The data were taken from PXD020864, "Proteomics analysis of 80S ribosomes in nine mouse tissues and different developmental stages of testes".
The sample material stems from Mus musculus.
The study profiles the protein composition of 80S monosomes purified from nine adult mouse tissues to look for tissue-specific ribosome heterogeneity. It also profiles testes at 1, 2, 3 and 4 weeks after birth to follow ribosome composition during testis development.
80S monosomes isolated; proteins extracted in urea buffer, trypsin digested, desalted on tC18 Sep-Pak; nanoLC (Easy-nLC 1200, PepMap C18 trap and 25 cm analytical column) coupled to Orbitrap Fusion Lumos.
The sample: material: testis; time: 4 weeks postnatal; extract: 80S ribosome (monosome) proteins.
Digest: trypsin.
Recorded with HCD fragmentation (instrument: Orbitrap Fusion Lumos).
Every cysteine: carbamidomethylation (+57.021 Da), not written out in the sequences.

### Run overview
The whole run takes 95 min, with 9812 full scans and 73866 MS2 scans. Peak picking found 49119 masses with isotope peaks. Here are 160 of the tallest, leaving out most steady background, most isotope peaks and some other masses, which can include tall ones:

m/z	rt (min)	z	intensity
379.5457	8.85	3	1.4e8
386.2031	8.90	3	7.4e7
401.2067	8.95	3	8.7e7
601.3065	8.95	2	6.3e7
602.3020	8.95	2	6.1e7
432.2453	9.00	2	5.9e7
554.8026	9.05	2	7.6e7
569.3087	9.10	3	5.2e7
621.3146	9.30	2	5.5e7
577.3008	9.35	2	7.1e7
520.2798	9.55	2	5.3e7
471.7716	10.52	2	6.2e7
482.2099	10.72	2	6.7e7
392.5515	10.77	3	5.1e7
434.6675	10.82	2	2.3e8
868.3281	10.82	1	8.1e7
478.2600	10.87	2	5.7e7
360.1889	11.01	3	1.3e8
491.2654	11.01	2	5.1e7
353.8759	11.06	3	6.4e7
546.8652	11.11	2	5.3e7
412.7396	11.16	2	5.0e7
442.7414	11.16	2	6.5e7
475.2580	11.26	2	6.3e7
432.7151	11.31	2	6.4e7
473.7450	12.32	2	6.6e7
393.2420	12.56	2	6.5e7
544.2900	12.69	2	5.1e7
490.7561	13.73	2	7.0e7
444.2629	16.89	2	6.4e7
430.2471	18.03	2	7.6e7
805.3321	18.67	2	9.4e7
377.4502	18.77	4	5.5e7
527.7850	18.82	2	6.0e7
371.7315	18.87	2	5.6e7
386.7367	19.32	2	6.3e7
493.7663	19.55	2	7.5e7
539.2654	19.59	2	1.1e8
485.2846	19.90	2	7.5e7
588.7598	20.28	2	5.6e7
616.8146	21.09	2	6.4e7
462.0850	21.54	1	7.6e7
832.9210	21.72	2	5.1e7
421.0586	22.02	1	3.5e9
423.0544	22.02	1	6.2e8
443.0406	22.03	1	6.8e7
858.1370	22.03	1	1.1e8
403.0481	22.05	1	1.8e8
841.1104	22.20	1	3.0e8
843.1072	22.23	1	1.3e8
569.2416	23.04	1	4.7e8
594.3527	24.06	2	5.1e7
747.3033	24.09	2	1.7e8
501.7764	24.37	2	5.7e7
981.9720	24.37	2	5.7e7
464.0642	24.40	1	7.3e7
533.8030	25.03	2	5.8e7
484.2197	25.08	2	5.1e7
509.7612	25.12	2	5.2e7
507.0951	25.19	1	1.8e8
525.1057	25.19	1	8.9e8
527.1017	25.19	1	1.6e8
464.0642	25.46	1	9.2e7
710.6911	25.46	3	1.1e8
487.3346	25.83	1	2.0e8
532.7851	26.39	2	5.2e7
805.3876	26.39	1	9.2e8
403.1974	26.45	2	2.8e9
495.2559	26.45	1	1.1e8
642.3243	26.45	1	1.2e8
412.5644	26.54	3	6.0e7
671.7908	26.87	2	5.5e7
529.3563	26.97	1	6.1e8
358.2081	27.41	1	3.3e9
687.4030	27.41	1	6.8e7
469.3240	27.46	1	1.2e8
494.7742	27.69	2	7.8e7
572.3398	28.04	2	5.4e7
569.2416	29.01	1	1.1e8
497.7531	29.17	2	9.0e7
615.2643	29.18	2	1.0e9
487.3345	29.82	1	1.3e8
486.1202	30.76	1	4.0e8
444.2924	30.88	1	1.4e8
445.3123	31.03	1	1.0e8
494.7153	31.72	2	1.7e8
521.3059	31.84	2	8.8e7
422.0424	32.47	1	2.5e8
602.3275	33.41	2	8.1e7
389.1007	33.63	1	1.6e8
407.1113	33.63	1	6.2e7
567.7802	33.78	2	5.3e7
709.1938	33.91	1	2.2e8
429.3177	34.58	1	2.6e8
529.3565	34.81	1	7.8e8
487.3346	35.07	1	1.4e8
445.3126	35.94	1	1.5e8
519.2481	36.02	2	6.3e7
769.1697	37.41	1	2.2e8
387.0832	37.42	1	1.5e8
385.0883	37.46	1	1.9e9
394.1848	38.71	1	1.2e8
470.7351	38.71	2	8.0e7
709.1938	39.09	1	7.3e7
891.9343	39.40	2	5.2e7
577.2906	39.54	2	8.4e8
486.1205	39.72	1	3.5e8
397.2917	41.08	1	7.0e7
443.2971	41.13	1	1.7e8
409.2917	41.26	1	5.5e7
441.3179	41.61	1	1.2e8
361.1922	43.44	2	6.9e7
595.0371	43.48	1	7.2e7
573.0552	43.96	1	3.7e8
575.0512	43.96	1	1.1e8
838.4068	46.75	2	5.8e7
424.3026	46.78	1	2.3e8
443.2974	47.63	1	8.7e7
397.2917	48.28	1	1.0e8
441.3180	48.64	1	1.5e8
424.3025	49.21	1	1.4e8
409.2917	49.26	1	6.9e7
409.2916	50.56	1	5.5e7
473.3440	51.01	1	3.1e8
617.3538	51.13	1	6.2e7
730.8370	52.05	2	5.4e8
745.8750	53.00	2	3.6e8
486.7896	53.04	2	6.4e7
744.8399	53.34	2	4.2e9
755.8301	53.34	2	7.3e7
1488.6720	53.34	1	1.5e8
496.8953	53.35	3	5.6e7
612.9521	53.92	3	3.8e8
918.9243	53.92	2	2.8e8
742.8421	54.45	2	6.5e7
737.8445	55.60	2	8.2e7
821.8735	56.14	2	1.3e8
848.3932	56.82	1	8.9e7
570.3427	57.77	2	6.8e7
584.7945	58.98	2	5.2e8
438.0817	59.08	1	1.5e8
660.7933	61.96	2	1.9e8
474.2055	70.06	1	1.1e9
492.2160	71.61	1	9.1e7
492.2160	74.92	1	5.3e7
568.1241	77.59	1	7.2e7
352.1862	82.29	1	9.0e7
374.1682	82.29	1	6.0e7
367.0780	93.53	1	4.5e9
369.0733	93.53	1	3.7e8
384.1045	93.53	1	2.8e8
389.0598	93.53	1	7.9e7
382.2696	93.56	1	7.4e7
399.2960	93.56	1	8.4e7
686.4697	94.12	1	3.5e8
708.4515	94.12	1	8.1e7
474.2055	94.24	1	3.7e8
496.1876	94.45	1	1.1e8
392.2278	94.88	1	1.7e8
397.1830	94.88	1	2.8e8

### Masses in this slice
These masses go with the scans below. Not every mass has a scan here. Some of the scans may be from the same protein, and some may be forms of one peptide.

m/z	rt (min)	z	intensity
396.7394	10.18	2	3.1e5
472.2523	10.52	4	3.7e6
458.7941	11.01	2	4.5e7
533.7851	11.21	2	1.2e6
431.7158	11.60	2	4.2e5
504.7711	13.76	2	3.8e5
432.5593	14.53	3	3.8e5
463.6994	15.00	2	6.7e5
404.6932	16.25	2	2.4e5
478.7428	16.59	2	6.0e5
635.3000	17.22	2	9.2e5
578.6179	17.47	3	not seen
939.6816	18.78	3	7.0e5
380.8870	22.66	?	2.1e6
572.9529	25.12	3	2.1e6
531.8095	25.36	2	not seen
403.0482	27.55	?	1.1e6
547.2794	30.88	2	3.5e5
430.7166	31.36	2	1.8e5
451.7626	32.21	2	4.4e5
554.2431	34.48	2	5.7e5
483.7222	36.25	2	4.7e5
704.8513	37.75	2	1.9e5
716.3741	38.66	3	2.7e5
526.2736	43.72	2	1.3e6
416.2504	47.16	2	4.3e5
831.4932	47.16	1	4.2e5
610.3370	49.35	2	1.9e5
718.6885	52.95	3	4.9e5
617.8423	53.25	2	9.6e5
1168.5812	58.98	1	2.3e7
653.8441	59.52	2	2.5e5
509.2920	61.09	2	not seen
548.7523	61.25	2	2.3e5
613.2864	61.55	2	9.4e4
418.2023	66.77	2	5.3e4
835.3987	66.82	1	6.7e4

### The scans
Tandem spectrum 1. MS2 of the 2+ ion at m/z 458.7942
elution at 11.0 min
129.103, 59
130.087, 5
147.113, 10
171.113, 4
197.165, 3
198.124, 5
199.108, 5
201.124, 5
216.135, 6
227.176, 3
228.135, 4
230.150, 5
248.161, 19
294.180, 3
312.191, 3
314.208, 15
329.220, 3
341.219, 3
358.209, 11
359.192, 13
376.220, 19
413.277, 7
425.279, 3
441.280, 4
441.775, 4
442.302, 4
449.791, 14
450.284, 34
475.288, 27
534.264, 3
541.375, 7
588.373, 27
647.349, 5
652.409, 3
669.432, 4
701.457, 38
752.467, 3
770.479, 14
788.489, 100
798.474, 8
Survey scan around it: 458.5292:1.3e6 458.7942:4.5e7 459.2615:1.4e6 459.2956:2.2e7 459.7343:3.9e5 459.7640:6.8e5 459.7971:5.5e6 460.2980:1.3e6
Leading candidate: KSLLVQTK (99%)
From: Large ribosomal subunit protein uL3 (Rpl3, P27659)
Fragment ions: y1-H2O (129.10) | y1-NH3 (130.09) | y1 (147.11) | b2-H2O (198.12) | b2-NH3 (199.11) | SL internal (201.12) | b2 (216.14) | LL internal (227.18) | VQ internal (228.14) | y2-H2O (230.15) | y2 (248.16) | b3-NH3 (312.19) | SLL internal (314.21) | b3 (329.22) | LVQ internal (341.22) | y3-H2O (358.21) | y3-NH3 (359.19) | y3 (376.22) | SLLV internal (413.28) | b4-NH3 (425.28) | b4 (442.30) | parent-H2O++ (449.79) | parent-NH3++ (450.28) | y4 (475.29) | b5 (541.38) | y5 (588.37) | b6-NH3 (652.41) | b6 (669.43) | y6 (701.46) | b7-H2O (752.47) | b7 (770.48) | y7 (788.49)

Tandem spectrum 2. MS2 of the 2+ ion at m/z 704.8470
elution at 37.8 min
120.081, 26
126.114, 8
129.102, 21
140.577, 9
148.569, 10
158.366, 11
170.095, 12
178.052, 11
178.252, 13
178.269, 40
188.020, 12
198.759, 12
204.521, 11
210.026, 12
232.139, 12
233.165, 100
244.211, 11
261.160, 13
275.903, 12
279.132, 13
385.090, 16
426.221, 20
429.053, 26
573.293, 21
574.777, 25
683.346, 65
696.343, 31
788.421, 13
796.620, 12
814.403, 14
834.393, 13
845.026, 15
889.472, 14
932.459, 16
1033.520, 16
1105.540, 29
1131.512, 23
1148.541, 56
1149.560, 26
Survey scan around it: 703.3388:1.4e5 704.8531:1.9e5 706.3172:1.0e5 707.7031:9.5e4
Leading candidate: FIDTTSK[Carbamyl]FGHGR (30%) or anything else (70%)
From: Large ribosomal subunit protein uL3 (Rpl3, P27659), if the peptide is right
Fragment ions: imm. F (120.08) | y2 (232.14) | a2 (233.17) | b2 (261.16) | y4 (426.22) | y5 (573.29) | y10++ (574.78) | parent-NH3++ (696.34) | y7-NH3 (814.40) | y8 (932.46) | y9 (1033.52) | y10-NH3 (1131.51) | y10 (1148.54)

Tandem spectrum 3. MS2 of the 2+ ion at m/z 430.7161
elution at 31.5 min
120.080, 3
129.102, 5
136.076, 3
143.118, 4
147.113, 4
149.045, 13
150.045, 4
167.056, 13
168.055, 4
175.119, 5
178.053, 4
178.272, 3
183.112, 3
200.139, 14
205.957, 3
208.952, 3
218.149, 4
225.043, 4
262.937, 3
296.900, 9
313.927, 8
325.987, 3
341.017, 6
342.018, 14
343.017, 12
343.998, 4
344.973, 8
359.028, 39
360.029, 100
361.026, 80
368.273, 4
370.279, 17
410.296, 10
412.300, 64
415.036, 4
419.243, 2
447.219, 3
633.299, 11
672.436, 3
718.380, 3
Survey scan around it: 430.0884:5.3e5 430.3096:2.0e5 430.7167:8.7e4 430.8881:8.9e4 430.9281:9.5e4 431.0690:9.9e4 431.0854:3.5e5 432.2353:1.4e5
Leading candidate: NIWNDAK (90%)
From: Protein SDA1 homolog (Sdad1, Q80UZ2)
Fragment ions: y1-H2O (129.10) | y1 (147.11) | a2 (200.14) | y2 (218.15) | y4 (447.22) | y5 (633.30)

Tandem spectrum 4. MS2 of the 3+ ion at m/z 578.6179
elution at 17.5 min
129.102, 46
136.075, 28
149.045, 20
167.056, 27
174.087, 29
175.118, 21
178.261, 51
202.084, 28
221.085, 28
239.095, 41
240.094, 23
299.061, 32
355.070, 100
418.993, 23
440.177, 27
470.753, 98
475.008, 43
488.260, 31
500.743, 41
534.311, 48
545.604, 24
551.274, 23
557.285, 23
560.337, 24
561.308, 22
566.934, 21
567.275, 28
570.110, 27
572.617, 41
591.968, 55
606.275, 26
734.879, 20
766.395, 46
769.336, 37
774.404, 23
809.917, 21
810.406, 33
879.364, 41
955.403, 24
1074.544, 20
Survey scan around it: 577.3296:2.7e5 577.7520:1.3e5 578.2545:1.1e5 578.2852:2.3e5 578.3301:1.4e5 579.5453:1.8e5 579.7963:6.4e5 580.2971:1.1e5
Leading candidate: NSAIRPSAFEHTQM[Oxidation]K with an M+1 precursor (30%) or anything else (70%)
From: B-cell receptor-associated protein 29 (Bcap29, Q61334), if the peptide is right
Fragment ions: y1-H2O (129.10) | a2 (174.09) | b2 (202.08) | parent-NH3+++ (572.62) | y13++ (766.40) | y14++ (809.92)

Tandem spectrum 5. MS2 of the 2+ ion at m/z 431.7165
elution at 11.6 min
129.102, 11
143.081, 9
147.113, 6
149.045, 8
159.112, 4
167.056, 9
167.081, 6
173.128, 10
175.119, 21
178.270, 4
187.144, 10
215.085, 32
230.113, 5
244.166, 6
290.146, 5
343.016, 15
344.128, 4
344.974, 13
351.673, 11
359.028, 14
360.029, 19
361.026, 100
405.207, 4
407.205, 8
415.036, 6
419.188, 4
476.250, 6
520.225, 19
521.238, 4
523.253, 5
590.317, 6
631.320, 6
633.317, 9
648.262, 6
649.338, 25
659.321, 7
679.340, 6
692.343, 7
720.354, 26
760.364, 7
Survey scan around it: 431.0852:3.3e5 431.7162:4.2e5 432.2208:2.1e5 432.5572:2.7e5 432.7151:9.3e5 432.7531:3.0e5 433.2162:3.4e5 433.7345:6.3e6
Leading candidate: AASLTEDR (99%)
From: Eukaryotic translation initiation factor 4 gamma 1 (Eif4g1, Q6NZJ6)
Fragment ions: b2 (143.08) | y1 (175.12) | b3 (230.11) | y2 (290.15) | y6-H2O++ (351.67) | y3 (419.19) | y5 (633.32) | y6 (720.35)

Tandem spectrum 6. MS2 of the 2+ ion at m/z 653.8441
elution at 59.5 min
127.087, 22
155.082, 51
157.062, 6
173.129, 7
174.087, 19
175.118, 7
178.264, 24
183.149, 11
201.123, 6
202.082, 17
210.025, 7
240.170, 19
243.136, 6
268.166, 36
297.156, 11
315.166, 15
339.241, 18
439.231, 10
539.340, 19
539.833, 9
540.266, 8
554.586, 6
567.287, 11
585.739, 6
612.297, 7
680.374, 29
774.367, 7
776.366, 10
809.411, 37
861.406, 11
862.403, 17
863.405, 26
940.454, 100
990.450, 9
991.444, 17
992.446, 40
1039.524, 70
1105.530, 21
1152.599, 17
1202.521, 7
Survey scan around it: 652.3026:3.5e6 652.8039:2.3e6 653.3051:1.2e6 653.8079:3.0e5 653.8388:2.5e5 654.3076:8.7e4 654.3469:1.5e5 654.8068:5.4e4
Leading candidate: GPIVMELQTYR (99%)
From: Pyruvate dehydrogenase E1 component subunit alpha, testis-specific form, mitochondrial (Pdha2, P35487)
Fragment ions: a2 (127.09) | b2 (155.08) | y1 (175.12) | a3 (240.17) | EL internal (243.14) | b3 (268.17) | y3 (439.23) | y4 (567.29) | y5 (680.37) | y6 (809.41) | y7 (940.45) | y8 (1039.52) | y9 (1152.60)

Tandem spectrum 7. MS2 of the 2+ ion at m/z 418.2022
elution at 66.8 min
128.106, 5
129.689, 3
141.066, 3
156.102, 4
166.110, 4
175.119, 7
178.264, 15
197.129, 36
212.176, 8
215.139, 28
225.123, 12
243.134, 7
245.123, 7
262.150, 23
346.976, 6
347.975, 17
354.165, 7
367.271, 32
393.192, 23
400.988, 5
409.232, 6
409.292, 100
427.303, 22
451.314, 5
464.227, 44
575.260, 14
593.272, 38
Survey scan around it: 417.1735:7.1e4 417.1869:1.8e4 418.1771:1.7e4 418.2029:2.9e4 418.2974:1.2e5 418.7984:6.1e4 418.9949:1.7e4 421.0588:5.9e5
Leading candidate: ELEAMSR (99%)
From: Dolichyl-diphosphooligosaccharide--protein glycosyltransferase subunit TMEM258 (Tmem258, P61166)
Fragment ions: y1 (175.12) | a2 (215.14) | b2-H2O (225.12) | b2 (243.13) | y2-NH3 (245.12) | y2 (262.15) | b3-H2O (354.17) | y3 (393.19) | y4 (464.23) | y5-H2O (575.26) | y5 (593.27)

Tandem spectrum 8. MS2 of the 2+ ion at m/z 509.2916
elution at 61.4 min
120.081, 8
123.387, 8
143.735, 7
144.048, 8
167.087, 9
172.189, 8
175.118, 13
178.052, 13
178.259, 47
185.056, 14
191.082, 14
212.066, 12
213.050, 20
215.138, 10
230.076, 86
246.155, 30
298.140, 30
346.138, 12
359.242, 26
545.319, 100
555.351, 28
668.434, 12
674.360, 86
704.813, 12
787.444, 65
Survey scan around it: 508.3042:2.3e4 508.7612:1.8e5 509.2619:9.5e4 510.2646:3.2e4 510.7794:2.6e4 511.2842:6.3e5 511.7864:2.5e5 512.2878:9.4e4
Leading candidate: unknown

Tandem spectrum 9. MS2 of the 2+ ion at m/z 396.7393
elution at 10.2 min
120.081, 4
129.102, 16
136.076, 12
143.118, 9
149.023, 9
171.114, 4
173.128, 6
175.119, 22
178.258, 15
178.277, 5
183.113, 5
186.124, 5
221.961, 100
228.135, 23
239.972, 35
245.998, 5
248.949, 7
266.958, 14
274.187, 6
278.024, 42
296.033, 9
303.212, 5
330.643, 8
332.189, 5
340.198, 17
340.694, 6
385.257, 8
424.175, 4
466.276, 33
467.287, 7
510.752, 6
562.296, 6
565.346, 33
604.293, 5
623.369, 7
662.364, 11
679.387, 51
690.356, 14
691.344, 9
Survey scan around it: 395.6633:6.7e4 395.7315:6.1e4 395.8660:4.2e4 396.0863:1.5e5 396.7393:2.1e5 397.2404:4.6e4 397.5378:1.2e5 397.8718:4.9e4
Leading candidate: IGGYKVR (95%)
From: Fibroblast growth factor receptor 1 (Fgfr1, P16092) (or a close relative)
Fragment ions: imm. Y (136.08) | a2 (143.12) | b2 (171.11) | y1 (175.12) | b3 (228.14) | y2 (274.19) | y6++ (340.20) | y3-NH3 (385.26) | y4 (565.35) | y6-NH3 (662.36) | y6 (679.39)

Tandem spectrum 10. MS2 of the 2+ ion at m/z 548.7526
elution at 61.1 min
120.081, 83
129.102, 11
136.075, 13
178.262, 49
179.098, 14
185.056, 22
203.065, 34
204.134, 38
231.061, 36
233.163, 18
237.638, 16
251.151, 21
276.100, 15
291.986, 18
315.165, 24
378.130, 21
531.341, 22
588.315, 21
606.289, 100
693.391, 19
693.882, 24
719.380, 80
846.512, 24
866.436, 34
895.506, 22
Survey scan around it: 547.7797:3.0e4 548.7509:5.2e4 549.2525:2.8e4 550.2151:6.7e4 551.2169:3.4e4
Leading candidate: DDFLCLEGK (99%)
From: Plasma membrane calcium-transporting ATPase 4 (Atp2b4, Q6Q477)
Fragment ions: imm. F (120.08) | y1-H2O (129.10) | a2 (203.07) | y2 (204.13) | b2 (231.06) | y3-H2O (315.17) | b3 (378.13) | y5 (606.29) | y6 (719.38) | y7 (866.44)

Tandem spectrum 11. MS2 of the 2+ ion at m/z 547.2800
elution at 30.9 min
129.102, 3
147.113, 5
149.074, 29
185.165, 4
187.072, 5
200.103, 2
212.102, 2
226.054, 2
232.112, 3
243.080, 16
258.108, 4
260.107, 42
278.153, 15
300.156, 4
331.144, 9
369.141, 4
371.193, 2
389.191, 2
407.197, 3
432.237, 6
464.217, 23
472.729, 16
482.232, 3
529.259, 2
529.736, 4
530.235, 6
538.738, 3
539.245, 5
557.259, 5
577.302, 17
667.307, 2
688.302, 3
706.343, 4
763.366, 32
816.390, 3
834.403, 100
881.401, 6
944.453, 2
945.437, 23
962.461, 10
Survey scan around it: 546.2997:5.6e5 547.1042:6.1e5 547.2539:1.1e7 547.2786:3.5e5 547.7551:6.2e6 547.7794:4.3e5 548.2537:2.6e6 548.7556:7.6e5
Leading candidate: VLTQDDFQK (90%)
From: Protein SDA1 homolog (Sdad1, Q80UZ2)
Fragment ions: y1-H2O (129.10) | y1 (147.11) | a2 (185.17) | y7 (881.40)
Further peaks fit a co-eluting peptide: MQAGEIGEMK, charge 2, m/z 547.25; its peaks: b2 (260.11) | y2 (278.15) | b3 (331.14) | y3 (407.20) | y4 (464.22) | y5 (577.30) | y6 (706.34) | y7 (763.37) | y8 (834.40) | y9 (962.46)

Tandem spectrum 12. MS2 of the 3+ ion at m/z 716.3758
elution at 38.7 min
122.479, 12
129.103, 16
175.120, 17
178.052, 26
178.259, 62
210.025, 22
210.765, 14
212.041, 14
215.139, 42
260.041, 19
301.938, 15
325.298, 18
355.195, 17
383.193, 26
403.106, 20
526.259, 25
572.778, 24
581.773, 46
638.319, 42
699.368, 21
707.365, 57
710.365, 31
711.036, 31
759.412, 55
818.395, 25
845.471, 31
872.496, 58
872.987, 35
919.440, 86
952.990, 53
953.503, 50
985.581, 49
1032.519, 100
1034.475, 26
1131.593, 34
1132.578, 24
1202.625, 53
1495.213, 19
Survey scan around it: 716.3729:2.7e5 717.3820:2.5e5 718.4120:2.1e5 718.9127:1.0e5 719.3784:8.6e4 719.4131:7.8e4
Leading candidate: ELCGPRPSHQLLTNQLQR (90%)
From: THO complex subunit 5 homolog (Thoc5, Q8BKT7)
Fragment ions: y1 (175.12) | a2 (215.14) | b10-H2O++ (572.78) | b10++ (581.77) | b11++ (638.32) | parent-H2O+++ (710.37) | y6 (759.41) | y7 (872.50) | y15++ (872.99) | y16++ (952.99) | y8 (985.58) | b9 (1034.48)

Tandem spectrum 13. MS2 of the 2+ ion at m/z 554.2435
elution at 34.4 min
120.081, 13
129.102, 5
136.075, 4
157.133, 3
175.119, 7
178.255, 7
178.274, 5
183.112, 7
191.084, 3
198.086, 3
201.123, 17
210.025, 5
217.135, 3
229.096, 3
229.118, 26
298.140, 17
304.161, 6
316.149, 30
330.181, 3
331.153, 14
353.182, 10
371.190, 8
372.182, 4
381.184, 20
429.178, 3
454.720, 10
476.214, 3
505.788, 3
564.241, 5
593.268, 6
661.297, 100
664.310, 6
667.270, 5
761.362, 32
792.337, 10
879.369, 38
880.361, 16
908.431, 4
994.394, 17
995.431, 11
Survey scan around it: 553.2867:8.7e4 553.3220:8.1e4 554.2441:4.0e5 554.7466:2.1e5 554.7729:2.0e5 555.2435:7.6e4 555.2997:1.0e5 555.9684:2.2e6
Leading candidate: LDSMPMEER (99%)
From: Protein SDA1 homolog (Sdad1, Q80UZ2)
Fragment ions: y1 (175.12) | a2 (201.12) | b2 (229.12) | b3-H2O (298.14) | y2 (304.16) | b3 (316.15) | y5++ (331.15) | b4-H2O (429.18) | y4 (564.24) | y5 (661.30) | y6 (792.34) | y7 (879.37) | y8 (994.39)

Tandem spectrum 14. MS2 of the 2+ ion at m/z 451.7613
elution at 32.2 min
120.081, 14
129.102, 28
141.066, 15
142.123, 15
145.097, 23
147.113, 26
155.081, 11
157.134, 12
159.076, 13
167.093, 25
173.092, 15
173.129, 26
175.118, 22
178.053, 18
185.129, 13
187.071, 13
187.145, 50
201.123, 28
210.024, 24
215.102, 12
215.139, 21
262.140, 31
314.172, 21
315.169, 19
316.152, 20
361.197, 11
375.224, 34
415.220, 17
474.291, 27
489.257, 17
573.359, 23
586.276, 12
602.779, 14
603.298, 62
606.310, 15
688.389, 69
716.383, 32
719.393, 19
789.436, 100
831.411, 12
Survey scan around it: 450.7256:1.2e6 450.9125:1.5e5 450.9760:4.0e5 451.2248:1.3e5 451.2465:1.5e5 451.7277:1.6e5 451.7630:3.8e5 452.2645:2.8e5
Leading candidate: ITDVVLDK (99%)
From: Eukaryotic translation initiation factor 4 gamma 1 (Eif4g1, Q6NZJ6)
Fragment ions: y1-H2O (129.10) | y1 (147.11) | a2 (187.15) | b2 (215.14) | y2 (262.14) | DVV internal (314.17) | TDV internal (316.15) | y3 (375.22) | TDVV internal (415.22) | y4 (474.29) | y5 (573.36) | y6 (688.39) | y7 (789.44)

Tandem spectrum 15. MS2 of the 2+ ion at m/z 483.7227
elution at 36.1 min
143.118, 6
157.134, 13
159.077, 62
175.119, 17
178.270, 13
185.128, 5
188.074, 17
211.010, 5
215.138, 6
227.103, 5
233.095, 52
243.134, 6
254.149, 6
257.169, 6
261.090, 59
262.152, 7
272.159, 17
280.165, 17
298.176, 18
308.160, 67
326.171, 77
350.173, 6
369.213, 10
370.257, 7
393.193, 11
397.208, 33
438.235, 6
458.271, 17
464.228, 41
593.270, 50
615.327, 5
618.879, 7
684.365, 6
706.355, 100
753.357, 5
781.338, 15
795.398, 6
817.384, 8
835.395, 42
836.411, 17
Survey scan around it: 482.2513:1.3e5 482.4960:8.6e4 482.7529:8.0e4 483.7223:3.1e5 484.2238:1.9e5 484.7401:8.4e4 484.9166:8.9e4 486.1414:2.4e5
Compared with scan 7, this peptide measures about 131.04 Da heavier. Recurring here: scan 7's y1, y2, y3, y4 and y5.
Leading candidate: MELEAMSR (99%)
From: Dolichyl-diphosphooligosaccharide--protein glycosyltransferase subunit TMEM258 (Tmem258, P61166)
Fragment ions: y1 (175.12) | EL-CO internal (215.14) | a2 (233.10) | EL internal (243.13) | b2 (261.09) | y2 (262.15) | y3 (393.19) | y4 (464.23) | y5 (593.27) | y6 (706.36) | y7-H2O (817.38) | y7 (835.40)

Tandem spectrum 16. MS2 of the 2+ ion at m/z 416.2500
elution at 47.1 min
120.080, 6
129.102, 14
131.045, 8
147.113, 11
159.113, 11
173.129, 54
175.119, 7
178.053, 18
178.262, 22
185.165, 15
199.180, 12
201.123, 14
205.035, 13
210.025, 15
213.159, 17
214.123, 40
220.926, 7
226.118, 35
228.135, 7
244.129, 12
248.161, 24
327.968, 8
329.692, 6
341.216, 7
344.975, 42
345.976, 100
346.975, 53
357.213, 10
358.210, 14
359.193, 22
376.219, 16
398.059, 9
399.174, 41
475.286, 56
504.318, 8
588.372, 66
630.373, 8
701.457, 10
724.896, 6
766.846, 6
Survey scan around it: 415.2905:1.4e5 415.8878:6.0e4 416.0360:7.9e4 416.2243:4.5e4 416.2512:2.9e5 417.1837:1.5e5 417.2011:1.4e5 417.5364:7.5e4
Against scan 1, the neutral mass is about 85.09 Da lighter. Recurring here: that scan's y1, y2, y3, y4, y5 and y6. Shifted by that mass: that scan's b2 to 131.05 (b1 here), b3 to 244.13 (b2 here), b4 to 357.21 (b3 here).
Leading candidate: [Carbamyl]-SLLVQTK (85%) or anything else (15%)
From: Large ribosomal subunit protein uL3 (Rpl3, P27659)
Fragment ions: y1-H2O (129.10) | b1 (131.05) | y1 (147.11) | b2-H2O (226.12) | b2 (244.13) | y2 (248.16) | LVQ internal (341.22) | b3 (357.21) | y3-H2O (358.21) | y3-NH3 (359.19) | y3 (376.22) | y4 (475.29) | y5 (588.37) | y6 (701.46)

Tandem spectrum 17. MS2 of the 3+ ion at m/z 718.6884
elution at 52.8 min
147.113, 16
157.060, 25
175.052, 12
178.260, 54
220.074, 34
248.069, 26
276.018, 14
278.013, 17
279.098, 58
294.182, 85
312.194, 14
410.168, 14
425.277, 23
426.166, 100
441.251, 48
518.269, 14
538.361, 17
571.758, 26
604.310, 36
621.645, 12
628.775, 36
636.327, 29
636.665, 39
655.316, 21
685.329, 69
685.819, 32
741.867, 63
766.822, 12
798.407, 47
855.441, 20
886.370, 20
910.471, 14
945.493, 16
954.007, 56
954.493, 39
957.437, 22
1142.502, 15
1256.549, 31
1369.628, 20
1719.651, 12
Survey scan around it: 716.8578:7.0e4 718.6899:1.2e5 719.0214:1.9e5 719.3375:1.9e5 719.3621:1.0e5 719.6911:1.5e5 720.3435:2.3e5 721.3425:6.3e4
Leading candidate: CSPTLLLLNGQAACHSAQGR (90%)
From: Coatomer subunit epsilon (Cope, O89079)
Fragment ions: a2 (220.07) | b2 (248.07) | PTL-H2O internal (294.18) | PTL internal (312.19) | PTLL internal (425.28) | y5 (518.27) | PTLLL internal (538.36) | y11++ (571.76) | y12++ (628.78) | y6 (655.32) | y13++ (685.33) | y14++ (741.87) | y15++ (798.41) | y18-NH3++ (945.49) | y18++ (954.01) | y9 (957.44) | y11 (1142.50) | y12 (1256.55) | y13 (1369.63)

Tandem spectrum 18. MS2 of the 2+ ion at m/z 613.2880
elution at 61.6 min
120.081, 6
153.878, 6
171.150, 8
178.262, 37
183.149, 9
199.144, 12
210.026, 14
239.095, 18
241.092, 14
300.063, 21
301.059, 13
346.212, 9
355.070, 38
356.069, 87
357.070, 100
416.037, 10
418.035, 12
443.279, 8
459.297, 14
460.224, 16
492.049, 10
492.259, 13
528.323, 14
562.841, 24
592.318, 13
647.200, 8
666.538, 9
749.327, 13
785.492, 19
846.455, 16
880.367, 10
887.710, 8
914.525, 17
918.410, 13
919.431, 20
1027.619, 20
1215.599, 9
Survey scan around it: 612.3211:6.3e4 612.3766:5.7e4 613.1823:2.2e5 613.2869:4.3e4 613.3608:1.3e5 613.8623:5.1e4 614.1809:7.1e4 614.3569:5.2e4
Leading candidate: VVFMGDDTWR (90%)
From: GPI ethanolamine phosphate transferase 3, catalytic subunit (Pigo, Q9JJI6)
Fragment ions: imm. F (120.08) | a2 (171.15) | b2 (199.14) | b3 (346.21) | y6 (749.33) | y7 (880.37)

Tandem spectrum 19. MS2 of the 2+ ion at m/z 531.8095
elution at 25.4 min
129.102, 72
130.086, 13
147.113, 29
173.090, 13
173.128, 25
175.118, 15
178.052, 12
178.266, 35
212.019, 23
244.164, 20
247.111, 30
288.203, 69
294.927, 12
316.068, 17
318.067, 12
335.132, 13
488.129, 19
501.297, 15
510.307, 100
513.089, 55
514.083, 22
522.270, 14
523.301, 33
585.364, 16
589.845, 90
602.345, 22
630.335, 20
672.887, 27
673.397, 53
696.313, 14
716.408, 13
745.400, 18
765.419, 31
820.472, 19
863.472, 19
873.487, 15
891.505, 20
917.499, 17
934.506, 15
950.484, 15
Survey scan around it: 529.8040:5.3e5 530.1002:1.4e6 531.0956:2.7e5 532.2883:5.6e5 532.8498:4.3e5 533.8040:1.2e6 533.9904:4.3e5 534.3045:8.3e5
Leading candidate: KAFMGPLK[Carbamyl]K (85%) or anything else (15%)
From: Large ribosomal subunit protein uL3 (Rpl3, P27659)
Fragment ions: y1-H2O (129.10) | y1-NH3 (130.09) | y1 (147.11) | parent-NH3++ (523.30) | y5 (585.36) | y6 (716.41) | b7 (745.40) | y7 (863.47) | y8-NH3 (917.50) | y8 (934.51)

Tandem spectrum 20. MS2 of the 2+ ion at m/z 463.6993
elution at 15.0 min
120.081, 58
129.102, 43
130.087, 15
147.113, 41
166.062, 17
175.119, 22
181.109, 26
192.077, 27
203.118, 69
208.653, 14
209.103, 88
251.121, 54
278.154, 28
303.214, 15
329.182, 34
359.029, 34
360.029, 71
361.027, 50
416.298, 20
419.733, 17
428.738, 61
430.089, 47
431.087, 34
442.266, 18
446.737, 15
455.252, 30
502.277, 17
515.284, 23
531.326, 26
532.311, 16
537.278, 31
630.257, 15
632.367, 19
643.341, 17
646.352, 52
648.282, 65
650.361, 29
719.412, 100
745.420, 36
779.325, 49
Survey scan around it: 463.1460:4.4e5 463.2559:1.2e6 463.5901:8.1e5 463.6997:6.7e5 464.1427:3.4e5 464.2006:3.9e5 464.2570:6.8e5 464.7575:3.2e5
Leading candidate: FMEENEK (95%)
From: B-cell receptor-associated protein 29 (Bcap29, Q61334)
Fragment ions: imm. F (120.08) | y1-H2O (129.10) | y1-NH3 (130.09) | y1 (147.11) | a2 (251.12) | y5 (648.28) | y6 (779.33)
Further peaks fit a co-eluting peptide: KGTEVQVDDIKR, charge 3, m/z 463.26; its peaks: y1 (175.12) | y2 (303.21) | y3 (416.30) | b5 (515.28) | y4 (531.33) | b6 (643.34) | y5 (646.35) | y6 (745.42)

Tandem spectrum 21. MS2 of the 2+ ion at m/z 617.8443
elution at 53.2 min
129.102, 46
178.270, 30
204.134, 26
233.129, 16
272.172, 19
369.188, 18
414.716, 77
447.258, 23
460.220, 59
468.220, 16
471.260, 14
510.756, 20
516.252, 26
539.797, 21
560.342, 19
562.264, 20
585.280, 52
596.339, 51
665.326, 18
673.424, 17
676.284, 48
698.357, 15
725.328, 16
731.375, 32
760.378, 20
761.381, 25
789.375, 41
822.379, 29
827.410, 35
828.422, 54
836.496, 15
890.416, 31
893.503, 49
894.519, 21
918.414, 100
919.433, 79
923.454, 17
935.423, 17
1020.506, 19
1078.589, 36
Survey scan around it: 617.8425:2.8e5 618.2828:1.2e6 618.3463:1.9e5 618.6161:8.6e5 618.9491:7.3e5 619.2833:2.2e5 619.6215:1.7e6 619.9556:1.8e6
Leading candidate: [Carbamyl]-IGQGYLIKDGK (80%) or anything else (20%)
From: Large ribosomal subunit protein uL3 (Rpl3, P27659), if the peptide is right
Fragment ions: a1 (129.10) | y2 (204.13) | y4 (447.26) | y10++ (539.80) | y5 (560.34) | b5 (562.26) | y6 (673.42) | y7 (836.50) | y8 (893.50) | y10 (1078.59)

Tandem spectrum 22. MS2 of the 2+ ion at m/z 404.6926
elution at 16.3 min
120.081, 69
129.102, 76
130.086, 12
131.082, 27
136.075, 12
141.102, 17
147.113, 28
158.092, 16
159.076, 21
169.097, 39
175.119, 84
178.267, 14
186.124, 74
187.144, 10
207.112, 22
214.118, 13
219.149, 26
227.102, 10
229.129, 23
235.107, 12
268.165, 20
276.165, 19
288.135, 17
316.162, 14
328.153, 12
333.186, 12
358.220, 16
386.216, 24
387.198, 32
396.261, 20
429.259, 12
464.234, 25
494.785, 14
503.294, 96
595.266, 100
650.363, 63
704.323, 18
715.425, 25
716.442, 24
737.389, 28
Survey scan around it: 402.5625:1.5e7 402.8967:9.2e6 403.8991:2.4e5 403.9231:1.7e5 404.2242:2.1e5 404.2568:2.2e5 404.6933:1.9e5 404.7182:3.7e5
Leading candidate: NVMMSAR (95%)
From: Protein SDA1 homolog (Sdad1, Q80UZ2)
Fragment ions: y1-NH3 (158.09) | y1 (175.12) | a2 (186.12) | b2 (214.12) | y2-NH3 (229.13) | y3-NH3 (316.16) | y3 (333.19) | y4 (464.23) | y5 (595.27)

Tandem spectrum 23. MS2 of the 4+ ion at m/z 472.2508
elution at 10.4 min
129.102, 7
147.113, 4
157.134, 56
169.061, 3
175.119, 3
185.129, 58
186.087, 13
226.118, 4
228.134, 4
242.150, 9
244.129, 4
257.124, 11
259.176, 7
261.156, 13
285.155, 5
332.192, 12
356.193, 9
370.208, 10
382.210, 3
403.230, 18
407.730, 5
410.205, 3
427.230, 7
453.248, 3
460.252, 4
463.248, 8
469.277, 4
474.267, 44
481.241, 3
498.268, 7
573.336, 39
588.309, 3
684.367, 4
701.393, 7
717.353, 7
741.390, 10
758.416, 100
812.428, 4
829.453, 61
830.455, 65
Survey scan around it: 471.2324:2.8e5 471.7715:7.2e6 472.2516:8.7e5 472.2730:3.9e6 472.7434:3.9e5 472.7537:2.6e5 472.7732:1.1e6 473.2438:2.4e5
Leading candidate: AAAAAAAAAAAADSAQWLSVK (80%) or anything else (20%)
From: HECT domain E3 ubiquitin protein ligase 4 (Hectd4, E9Q2E4), if the peptide is right
Fragment ions: y1-H2O (129.10) | y1 (147.11) | b4 (285.16) | b5 (356.19) | y7-NH3++ (407.73) | b6 (427.23) | b7 (498.27) | y11++ (588.31)

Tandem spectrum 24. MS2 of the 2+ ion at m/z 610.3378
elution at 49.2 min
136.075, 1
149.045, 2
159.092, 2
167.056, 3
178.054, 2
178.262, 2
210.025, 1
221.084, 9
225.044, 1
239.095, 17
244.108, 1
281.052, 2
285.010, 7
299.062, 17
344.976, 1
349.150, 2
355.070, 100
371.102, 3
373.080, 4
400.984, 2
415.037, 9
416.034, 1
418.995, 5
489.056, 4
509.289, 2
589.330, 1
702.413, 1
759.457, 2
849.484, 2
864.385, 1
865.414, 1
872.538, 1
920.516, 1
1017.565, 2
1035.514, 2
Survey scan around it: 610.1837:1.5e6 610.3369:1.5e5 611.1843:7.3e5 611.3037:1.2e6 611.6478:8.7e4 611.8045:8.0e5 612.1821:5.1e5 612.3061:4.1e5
Leading candidate: TTPAFLSQNIK (90%)
From: Izumo sperm-egg fusion protein 4 (Izumo4, D3Z690)
Fragment ions: y9++ (509.29) | y5 (589.33) | y6 (702.41) | y7 (849.48) | y8 (920.52) | y9 (1017.57)

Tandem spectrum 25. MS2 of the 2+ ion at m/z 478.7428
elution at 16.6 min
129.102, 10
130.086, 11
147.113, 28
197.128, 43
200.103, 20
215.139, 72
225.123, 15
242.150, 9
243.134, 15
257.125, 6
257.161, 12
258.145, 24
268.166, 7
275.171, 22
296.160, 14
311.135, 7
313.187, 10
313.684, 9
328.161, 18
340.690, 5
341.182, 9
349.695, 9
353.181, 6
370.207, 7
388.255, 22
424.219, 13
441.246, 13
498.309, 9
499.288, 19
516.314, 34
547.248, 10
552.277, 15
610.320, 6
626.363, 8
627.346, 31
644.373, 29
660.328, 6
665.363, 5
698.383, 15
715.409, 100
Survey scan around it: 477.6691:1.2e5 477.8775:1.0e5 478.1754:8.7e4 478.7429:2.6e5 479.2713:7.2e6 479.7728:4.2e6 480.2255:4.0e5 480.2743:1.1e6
Leading candidate: AGPALGEGER (60%) or anything else (40%)
From: Serrate RNA effector molecule homolog (Srrt, Q99MR6), if the peptide is right
Fragment ions: y5 (547.25) | y6 (660.33)

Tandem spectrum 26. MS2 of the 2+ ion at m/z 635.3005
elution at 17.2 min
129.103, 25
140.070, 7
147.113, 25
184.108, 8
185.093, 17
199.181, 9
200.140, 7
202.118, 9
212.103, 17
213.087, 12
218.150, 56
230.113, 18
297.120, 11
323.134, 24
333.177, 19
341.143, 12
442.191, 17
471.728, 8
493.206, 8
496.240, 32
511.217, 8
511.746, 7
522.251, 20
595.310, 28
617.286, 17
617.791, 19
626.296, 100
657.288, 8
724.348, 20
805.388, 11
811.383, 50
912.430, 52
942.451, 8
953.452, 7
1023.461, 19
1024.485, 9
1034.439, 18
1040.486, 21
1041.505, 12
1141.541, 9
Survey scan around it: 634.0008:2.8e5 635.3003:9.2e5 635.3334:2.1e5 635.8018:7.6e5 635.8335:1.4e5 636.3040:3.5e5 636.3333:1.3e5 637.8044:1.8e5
Leading candidate: QTQTSEVYDAK (99%)
From: Pericentriolar material 1 protein (Pcm1, Q9R0L6)
Fragment ions: y1-H2O (129.10) | y1 (147.11) | y2-H2O (200.14) | a2 (202.12) | b2-H2O (212.10) | b2-NH3 (213.09) | y2 (218.15) | b2 (230.11) | y3 (333.18) | b3-NH3 (341.14) | b4-NH3 (442.19) | y4 (496.24) | y9-H2O++ (511.75) | y5 (595.31) | parent-H2O++ (626.30) | b6-H2O (657.29) | y6 (724.35) | y7 (811.38) | y8 (912.43) | y9-NH3 (1023.46) | b9-H2O (1034.44) | y9 (1040.49) | y10 (1141.54)

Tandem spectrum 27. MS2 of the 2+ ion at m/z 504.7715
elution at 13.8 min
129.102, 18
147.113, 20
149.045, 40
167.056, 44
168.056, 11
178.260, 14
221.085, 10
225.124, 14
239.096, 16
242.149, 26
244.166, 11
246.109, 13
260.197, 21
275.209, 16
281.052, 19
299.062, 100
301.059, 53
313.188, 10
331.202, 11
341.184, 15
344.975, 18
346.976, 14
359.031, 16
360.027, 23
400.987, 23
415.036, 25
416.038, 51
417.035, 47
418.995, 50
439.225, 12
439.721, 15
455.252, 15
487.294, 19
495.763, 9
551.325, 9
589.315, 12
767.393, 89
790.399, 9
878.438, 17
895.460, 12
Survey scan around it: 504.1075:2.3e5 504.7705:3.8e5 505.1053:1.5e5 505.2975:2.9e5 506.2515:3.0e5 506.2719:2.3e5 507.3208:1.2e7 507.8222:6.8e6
Leading candidate: IQTDFEKK (99%)
From: Splicing factor 3A subunit 3 (Sf3a3, Q9D554)
Fragment ions: y1-H2O (129.10) | y1 (147.11) | b2-NH3 (225.12) | b2 (242.15) | y2 (275.21) | y7-H2O++ (439.23) | y7-NH3++ (439.72) | parent-H2O++ (495.76) | y4 (551.33) | y6 (767.39) | y7-NH3 (878.44) | y7 (895.46)

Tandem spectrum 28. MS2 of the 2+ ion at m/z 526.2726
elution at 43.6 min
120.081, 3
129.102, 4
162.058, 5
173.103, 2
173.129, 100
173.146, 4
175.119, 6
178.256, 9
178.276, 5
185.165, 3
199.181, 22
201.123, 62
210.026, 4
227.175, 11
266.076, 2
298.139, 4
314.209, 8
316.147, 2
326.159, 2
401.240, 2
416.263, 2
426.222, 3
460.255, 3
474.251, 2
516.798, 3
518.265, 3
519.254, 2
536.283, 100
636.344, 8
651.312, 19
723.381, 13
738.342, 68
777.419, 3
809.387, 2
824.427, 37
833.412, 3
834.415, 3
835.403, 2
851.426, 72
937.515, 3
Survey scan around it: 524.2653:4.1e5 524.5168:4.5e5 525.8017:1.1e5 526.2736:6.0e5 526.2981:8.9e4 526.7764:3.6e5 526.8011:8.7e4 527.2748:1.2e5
Leading candidate: SLLSDPTYR (99%)
From: Stress-induced-phosphoprotein 1 (Stip1, Q60864)
Fragment ions: a2 (173.13) | y1 (175.12) | b2 (201.12) | b3 (314.21) | y5++ (326.16) | b4 (401.24) | y4-NH3 (519.25) | y4 (536.28) | y5 (651.31) | y6 (738.34) | y7-H2O (833.41) | y7-H2O isotope (834.42) | y7 (851.43)
Further peaks fit a co-eluting peptide: LLTSGYLQR, charge 2, m/z 525.80; its peaks: b2 (227.18) | y3 (416.26) | y5 (636.34) | y6 (723.38) | y7 (824.43) | y8 (937.52)

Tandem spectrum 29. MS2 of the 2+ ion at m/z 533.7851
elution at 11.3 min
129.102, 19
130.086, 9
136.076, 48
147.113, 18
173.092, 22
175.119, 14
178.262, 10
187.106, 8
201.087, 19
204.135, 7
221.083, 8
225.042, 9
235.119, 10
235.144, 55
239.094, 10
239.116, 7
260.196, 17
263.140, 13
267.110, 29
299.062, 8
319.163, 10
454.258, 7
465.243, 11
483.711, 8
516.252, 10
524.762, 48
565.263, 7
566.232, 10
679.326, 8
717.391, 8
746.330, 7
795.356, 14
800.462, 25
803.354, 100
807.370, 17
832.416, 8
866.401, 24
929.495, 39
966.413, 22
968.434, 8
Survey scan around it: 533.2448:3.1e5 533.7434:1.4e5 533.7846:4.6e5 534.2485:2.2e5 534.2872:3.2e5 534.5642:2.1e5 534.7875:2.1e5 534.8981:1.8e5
Leading candidate: HEANNLQLK (99%)
From: Stress-induced-phosphoprotein 1 (Stip1, Q60864)
Fragment ions: y1-H2O (129.10) | y1-NH3 (130.09) | y1 (147.11) | a2 (239.12) | y2 (260.20) | b2 (267.11) | b5 (566.23) | b6 (679.33) | y7 (800.46) | b7 (807.37) | y8 (929.50)

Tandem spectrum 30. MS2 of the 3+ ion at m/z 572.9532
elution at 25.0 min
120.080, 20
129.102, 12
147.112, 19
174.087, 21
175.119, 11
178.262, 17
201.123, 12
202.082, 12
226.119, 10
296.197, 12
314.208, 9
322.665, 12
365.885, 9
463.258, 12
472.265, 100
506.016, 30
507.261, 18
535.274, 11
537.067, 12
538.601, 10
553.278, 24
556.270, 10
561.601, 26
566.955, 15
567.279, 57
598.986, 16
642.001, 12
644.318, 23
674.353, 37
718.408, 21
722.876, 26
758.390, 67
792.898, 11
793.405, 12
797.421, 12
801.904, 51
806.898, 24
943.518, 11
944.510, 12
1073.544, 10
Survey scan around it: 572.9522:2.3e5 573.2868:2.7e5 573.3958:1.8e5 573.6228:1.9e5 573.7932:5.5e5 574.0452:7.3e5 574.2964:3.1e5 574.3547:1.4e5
Leading candidate: NSAIRPSAFEHTQMK (99%)
From: B-cell receptor-associated protein 29 (Bcap29, Q61334)
Fragment ions: imm. F (120.08) | y1-H2O (129.10) | y1 (147.11) | a2 (174.09) | b2 (202.08) | y5++ (322.67) | y4 (507.26) | parent-H2O+++ (566.96) | parent-NH3+++ (567.28) | y5 (644.32) | y12++ (722.88) | y13++ (758.39) | y14-H2O++ (792.90) | y14-NH3++ (793.41) | b8 (797.42) | y14++ (801.90) | b9 (944.51) | b10 (1073.54)

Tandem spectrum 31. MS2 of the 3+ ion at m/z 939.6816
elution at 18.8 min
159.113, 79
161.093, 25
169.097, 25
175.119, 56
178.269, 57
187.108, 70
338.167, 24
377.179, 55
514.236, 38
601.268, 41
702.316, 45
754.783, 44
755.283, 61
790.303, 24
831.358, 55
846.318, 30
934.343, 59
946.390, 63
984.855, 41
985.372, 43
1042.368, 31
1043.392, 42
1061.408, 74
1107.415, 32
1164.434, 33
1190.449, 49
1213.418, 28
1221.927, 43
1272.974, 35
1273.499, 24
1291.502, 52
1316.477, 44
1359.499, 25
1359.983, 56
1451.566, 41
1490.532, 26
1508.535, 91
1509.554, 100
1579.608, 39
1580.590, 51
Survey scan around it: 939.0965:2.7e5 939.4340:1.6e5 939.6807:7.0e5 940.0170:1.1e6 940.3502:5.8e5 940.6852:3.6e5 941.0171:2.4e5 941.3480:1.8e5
Leading candidate: VSSTDDEDTCQAGCTEDDETSHSDR (99%)
From: Testis-specific protein TSX (Tsx, P70675)
Fragment ions: a2 (159.11) | b2-H2O (169.10) | y1 (175.12) | b2 (187.11) | y3 (377.18) | y4 (514.24) | y5 (601.27) | y6 (702.32) | y13++ (754.78) | y13++ isotope (755.28) | y14++ (790.30) | y7 (831.36) | y16++ (934.34) | y8 (946.39) | y17++ (984.86) | y18++ (1042.37) | y9-H2O (1043.39) | y9 (1061.41) | y20++ (1164.43) | y10 (1190.45) | y21-NH3++ (1213.42) | y21++ (1221.93) | y11-H2O (1273.50) | y11 (1291.50) | y24++ (1359.50) | y13-H2O (1490.53) | y13 (1508.54) | y14 (1579.61)

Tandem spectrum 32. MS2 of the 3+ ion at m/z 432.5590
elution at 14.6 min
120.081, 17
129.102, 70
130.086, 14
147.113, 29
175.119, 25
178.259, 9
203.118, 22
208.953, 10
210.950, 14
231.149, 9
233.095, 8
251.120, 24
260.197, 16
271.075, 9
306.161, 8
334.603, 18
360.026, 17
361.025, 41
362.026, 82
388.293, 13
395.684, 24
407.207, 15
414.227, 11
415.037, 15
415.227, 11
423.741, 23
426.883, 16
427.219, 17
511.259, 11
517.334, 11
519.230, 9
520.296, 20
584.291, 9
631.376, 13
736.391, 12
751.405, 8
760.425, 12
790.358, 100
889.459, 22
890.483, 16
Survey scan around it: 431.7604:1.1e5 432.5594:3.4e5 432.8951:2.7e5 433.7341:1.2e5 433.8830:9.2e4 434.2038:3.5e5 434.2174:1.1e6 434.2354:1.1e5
Leading candidate: KFMEENEKLK (99%)
From: B-cell receptor-associated protein 29 (Bcap29, Q61334)
Fragment ions: imm. F (120.08) | y1-H2O (129.10) | y1-NH3 (130.09) | y1 (147.11) | y2 (260.20) | y3 (388.29) | b3 (407.21) | parent-NH3+++ (426.88) | parent-NH3+++ isotope (427.22) | y4 (517.33) | b4-NH3 (519.23) | y9++ (584.29) | y5 (631.38) | y6 (760.43) | y7 (889.46)

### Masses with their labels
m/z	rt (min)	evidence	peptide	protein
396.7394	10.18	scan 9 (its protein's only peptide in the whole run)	IGGYKVR	Fgfr1 (or a close relative) (rests on one peptide)
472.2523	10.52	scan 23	AAAAAAAAAAAADSAQWLSVK (uncertain)	Hectd4, if the peptide is right
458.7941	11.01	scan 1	KSLLVQTK	Rpl3
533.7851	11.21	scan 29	HEANNLQLK	Stip1
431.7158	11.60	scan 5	AASLTEDR	Eif4g1
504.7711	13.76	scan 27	IQTDFEKK	Sf3a3
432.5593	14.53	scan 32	KFMEENEKLK	Bcap29
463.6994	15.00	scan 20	FMEENEK	Bcap29
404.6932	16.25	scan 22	NVMMSAR	Sdad1
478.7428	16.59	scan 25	AGPALGEGER (uncertain)	Srrt, if the peptide is right
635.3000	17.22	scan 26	QTQTSEVYDAK	Pcm1
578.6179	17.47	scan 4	NSAIRPSAFEHTQM[Oxidation]K with an M+1 precursor (only a guess)	Bcap29, if the peptide is right
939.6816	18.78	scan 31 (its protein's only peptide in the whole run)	VSSTDDEDTCQAGCTEDDETSHSDR	Tsx (rests on one peptide)
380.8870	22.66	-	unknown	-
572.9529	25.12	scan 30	NSAIRPSAFEHTQMK	Bcap29
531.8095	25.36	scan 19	KAFMGPLK[Carbamyl]K	Rpl3
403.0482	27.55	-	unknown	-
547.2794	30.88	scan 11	VLTQDDFQK	Sdad1
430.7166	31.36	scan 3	NIWNDAK	Sdad1
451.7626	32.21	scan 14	ITDVVLDK	Eif4g1
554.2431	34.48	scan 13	LDSMPMEER	Sdad1
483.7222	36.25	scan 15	MELEAMSR	Tmem258
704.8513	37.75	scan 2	FIDTTSK[Carbamyl]FGHGR (only a guess)	Rpl3, if the peptide is right
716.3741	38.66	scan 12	ELCGPRPSHQLLTNQLQR	Thoc5
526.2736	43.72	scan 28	SLLSDPTYR	Stip1
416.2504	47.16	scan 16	[Carbamyl]-SLLVQTK	Rpl3
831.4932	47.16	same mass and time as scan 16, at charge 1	[Carbamyl]-SLLVQTK	Rpl3
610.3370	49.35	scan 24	TTPAFLSQNIK	Izumo4
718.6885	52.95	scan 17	CSPTLLLLNGQAACHSAQGR	Cope
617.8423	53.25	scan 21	[Carbamyl]-IGQGYLIKDGK (uncertain)	Rpl3, if the peptide is right
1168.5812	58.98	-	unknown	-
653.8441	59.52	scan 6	GPIVMELQTYR	Pdha2
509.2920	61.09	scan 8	unknown	-
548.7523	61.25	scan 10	DDFLCLEGK	Atp2b4
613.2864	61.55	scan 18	VVFMGDDTWR	Pigo
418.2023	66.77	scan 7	ELEAMSR	Tmem258
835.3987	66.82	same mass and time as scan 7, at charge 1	ELEAMSR	Tmem258

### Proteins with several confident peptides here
- Scans 1, 16 and 19: 3 peptides of Large ribosomal subunit protein uL3 (Rpl3, P27659). These scans cover residues 349-356 and 386-394 of its 403 residues. Scans 2 and 21 may belong here too.
- Scans 3, 11, 13 and 22: 4 peptides of Protein SDA1 homolog (Sdad1, Q80UZ2). These scans cover residues 191-197, 427-433, 530-538 and 550-558 of its 687 residues.
- Scans 5 and 14: 2 peptides of Eukaryotic translation initiation factor 4 gamma 1 (Eif4g1, Q6NZJ6). These scans cover residues 640-647 and 1209-1216 of its 1600 residues.
- Scans 7 and 15: 2 peptides of Dolichyl-diphosphooligosaccharide--protein glycosyltransferase subunit TMEM258 (Tmem258, P61166). These scans cover residues 1-8 of its 79 residues.
- Scans 20, 30 and 32: 3 peptides of B-cell receptor-associated protein 29 (Bcap29, Q61334). These scans cover residues 82-96 and 150-159 of its 240 residues. Scan 4 may belong here too.
- Scans 28 and 29: 2 peptides of Stress-induced-phosphoprotein 1 (Stip1, Q60864). These scans cover residues 101-109 and 145-153 of its 543 residues.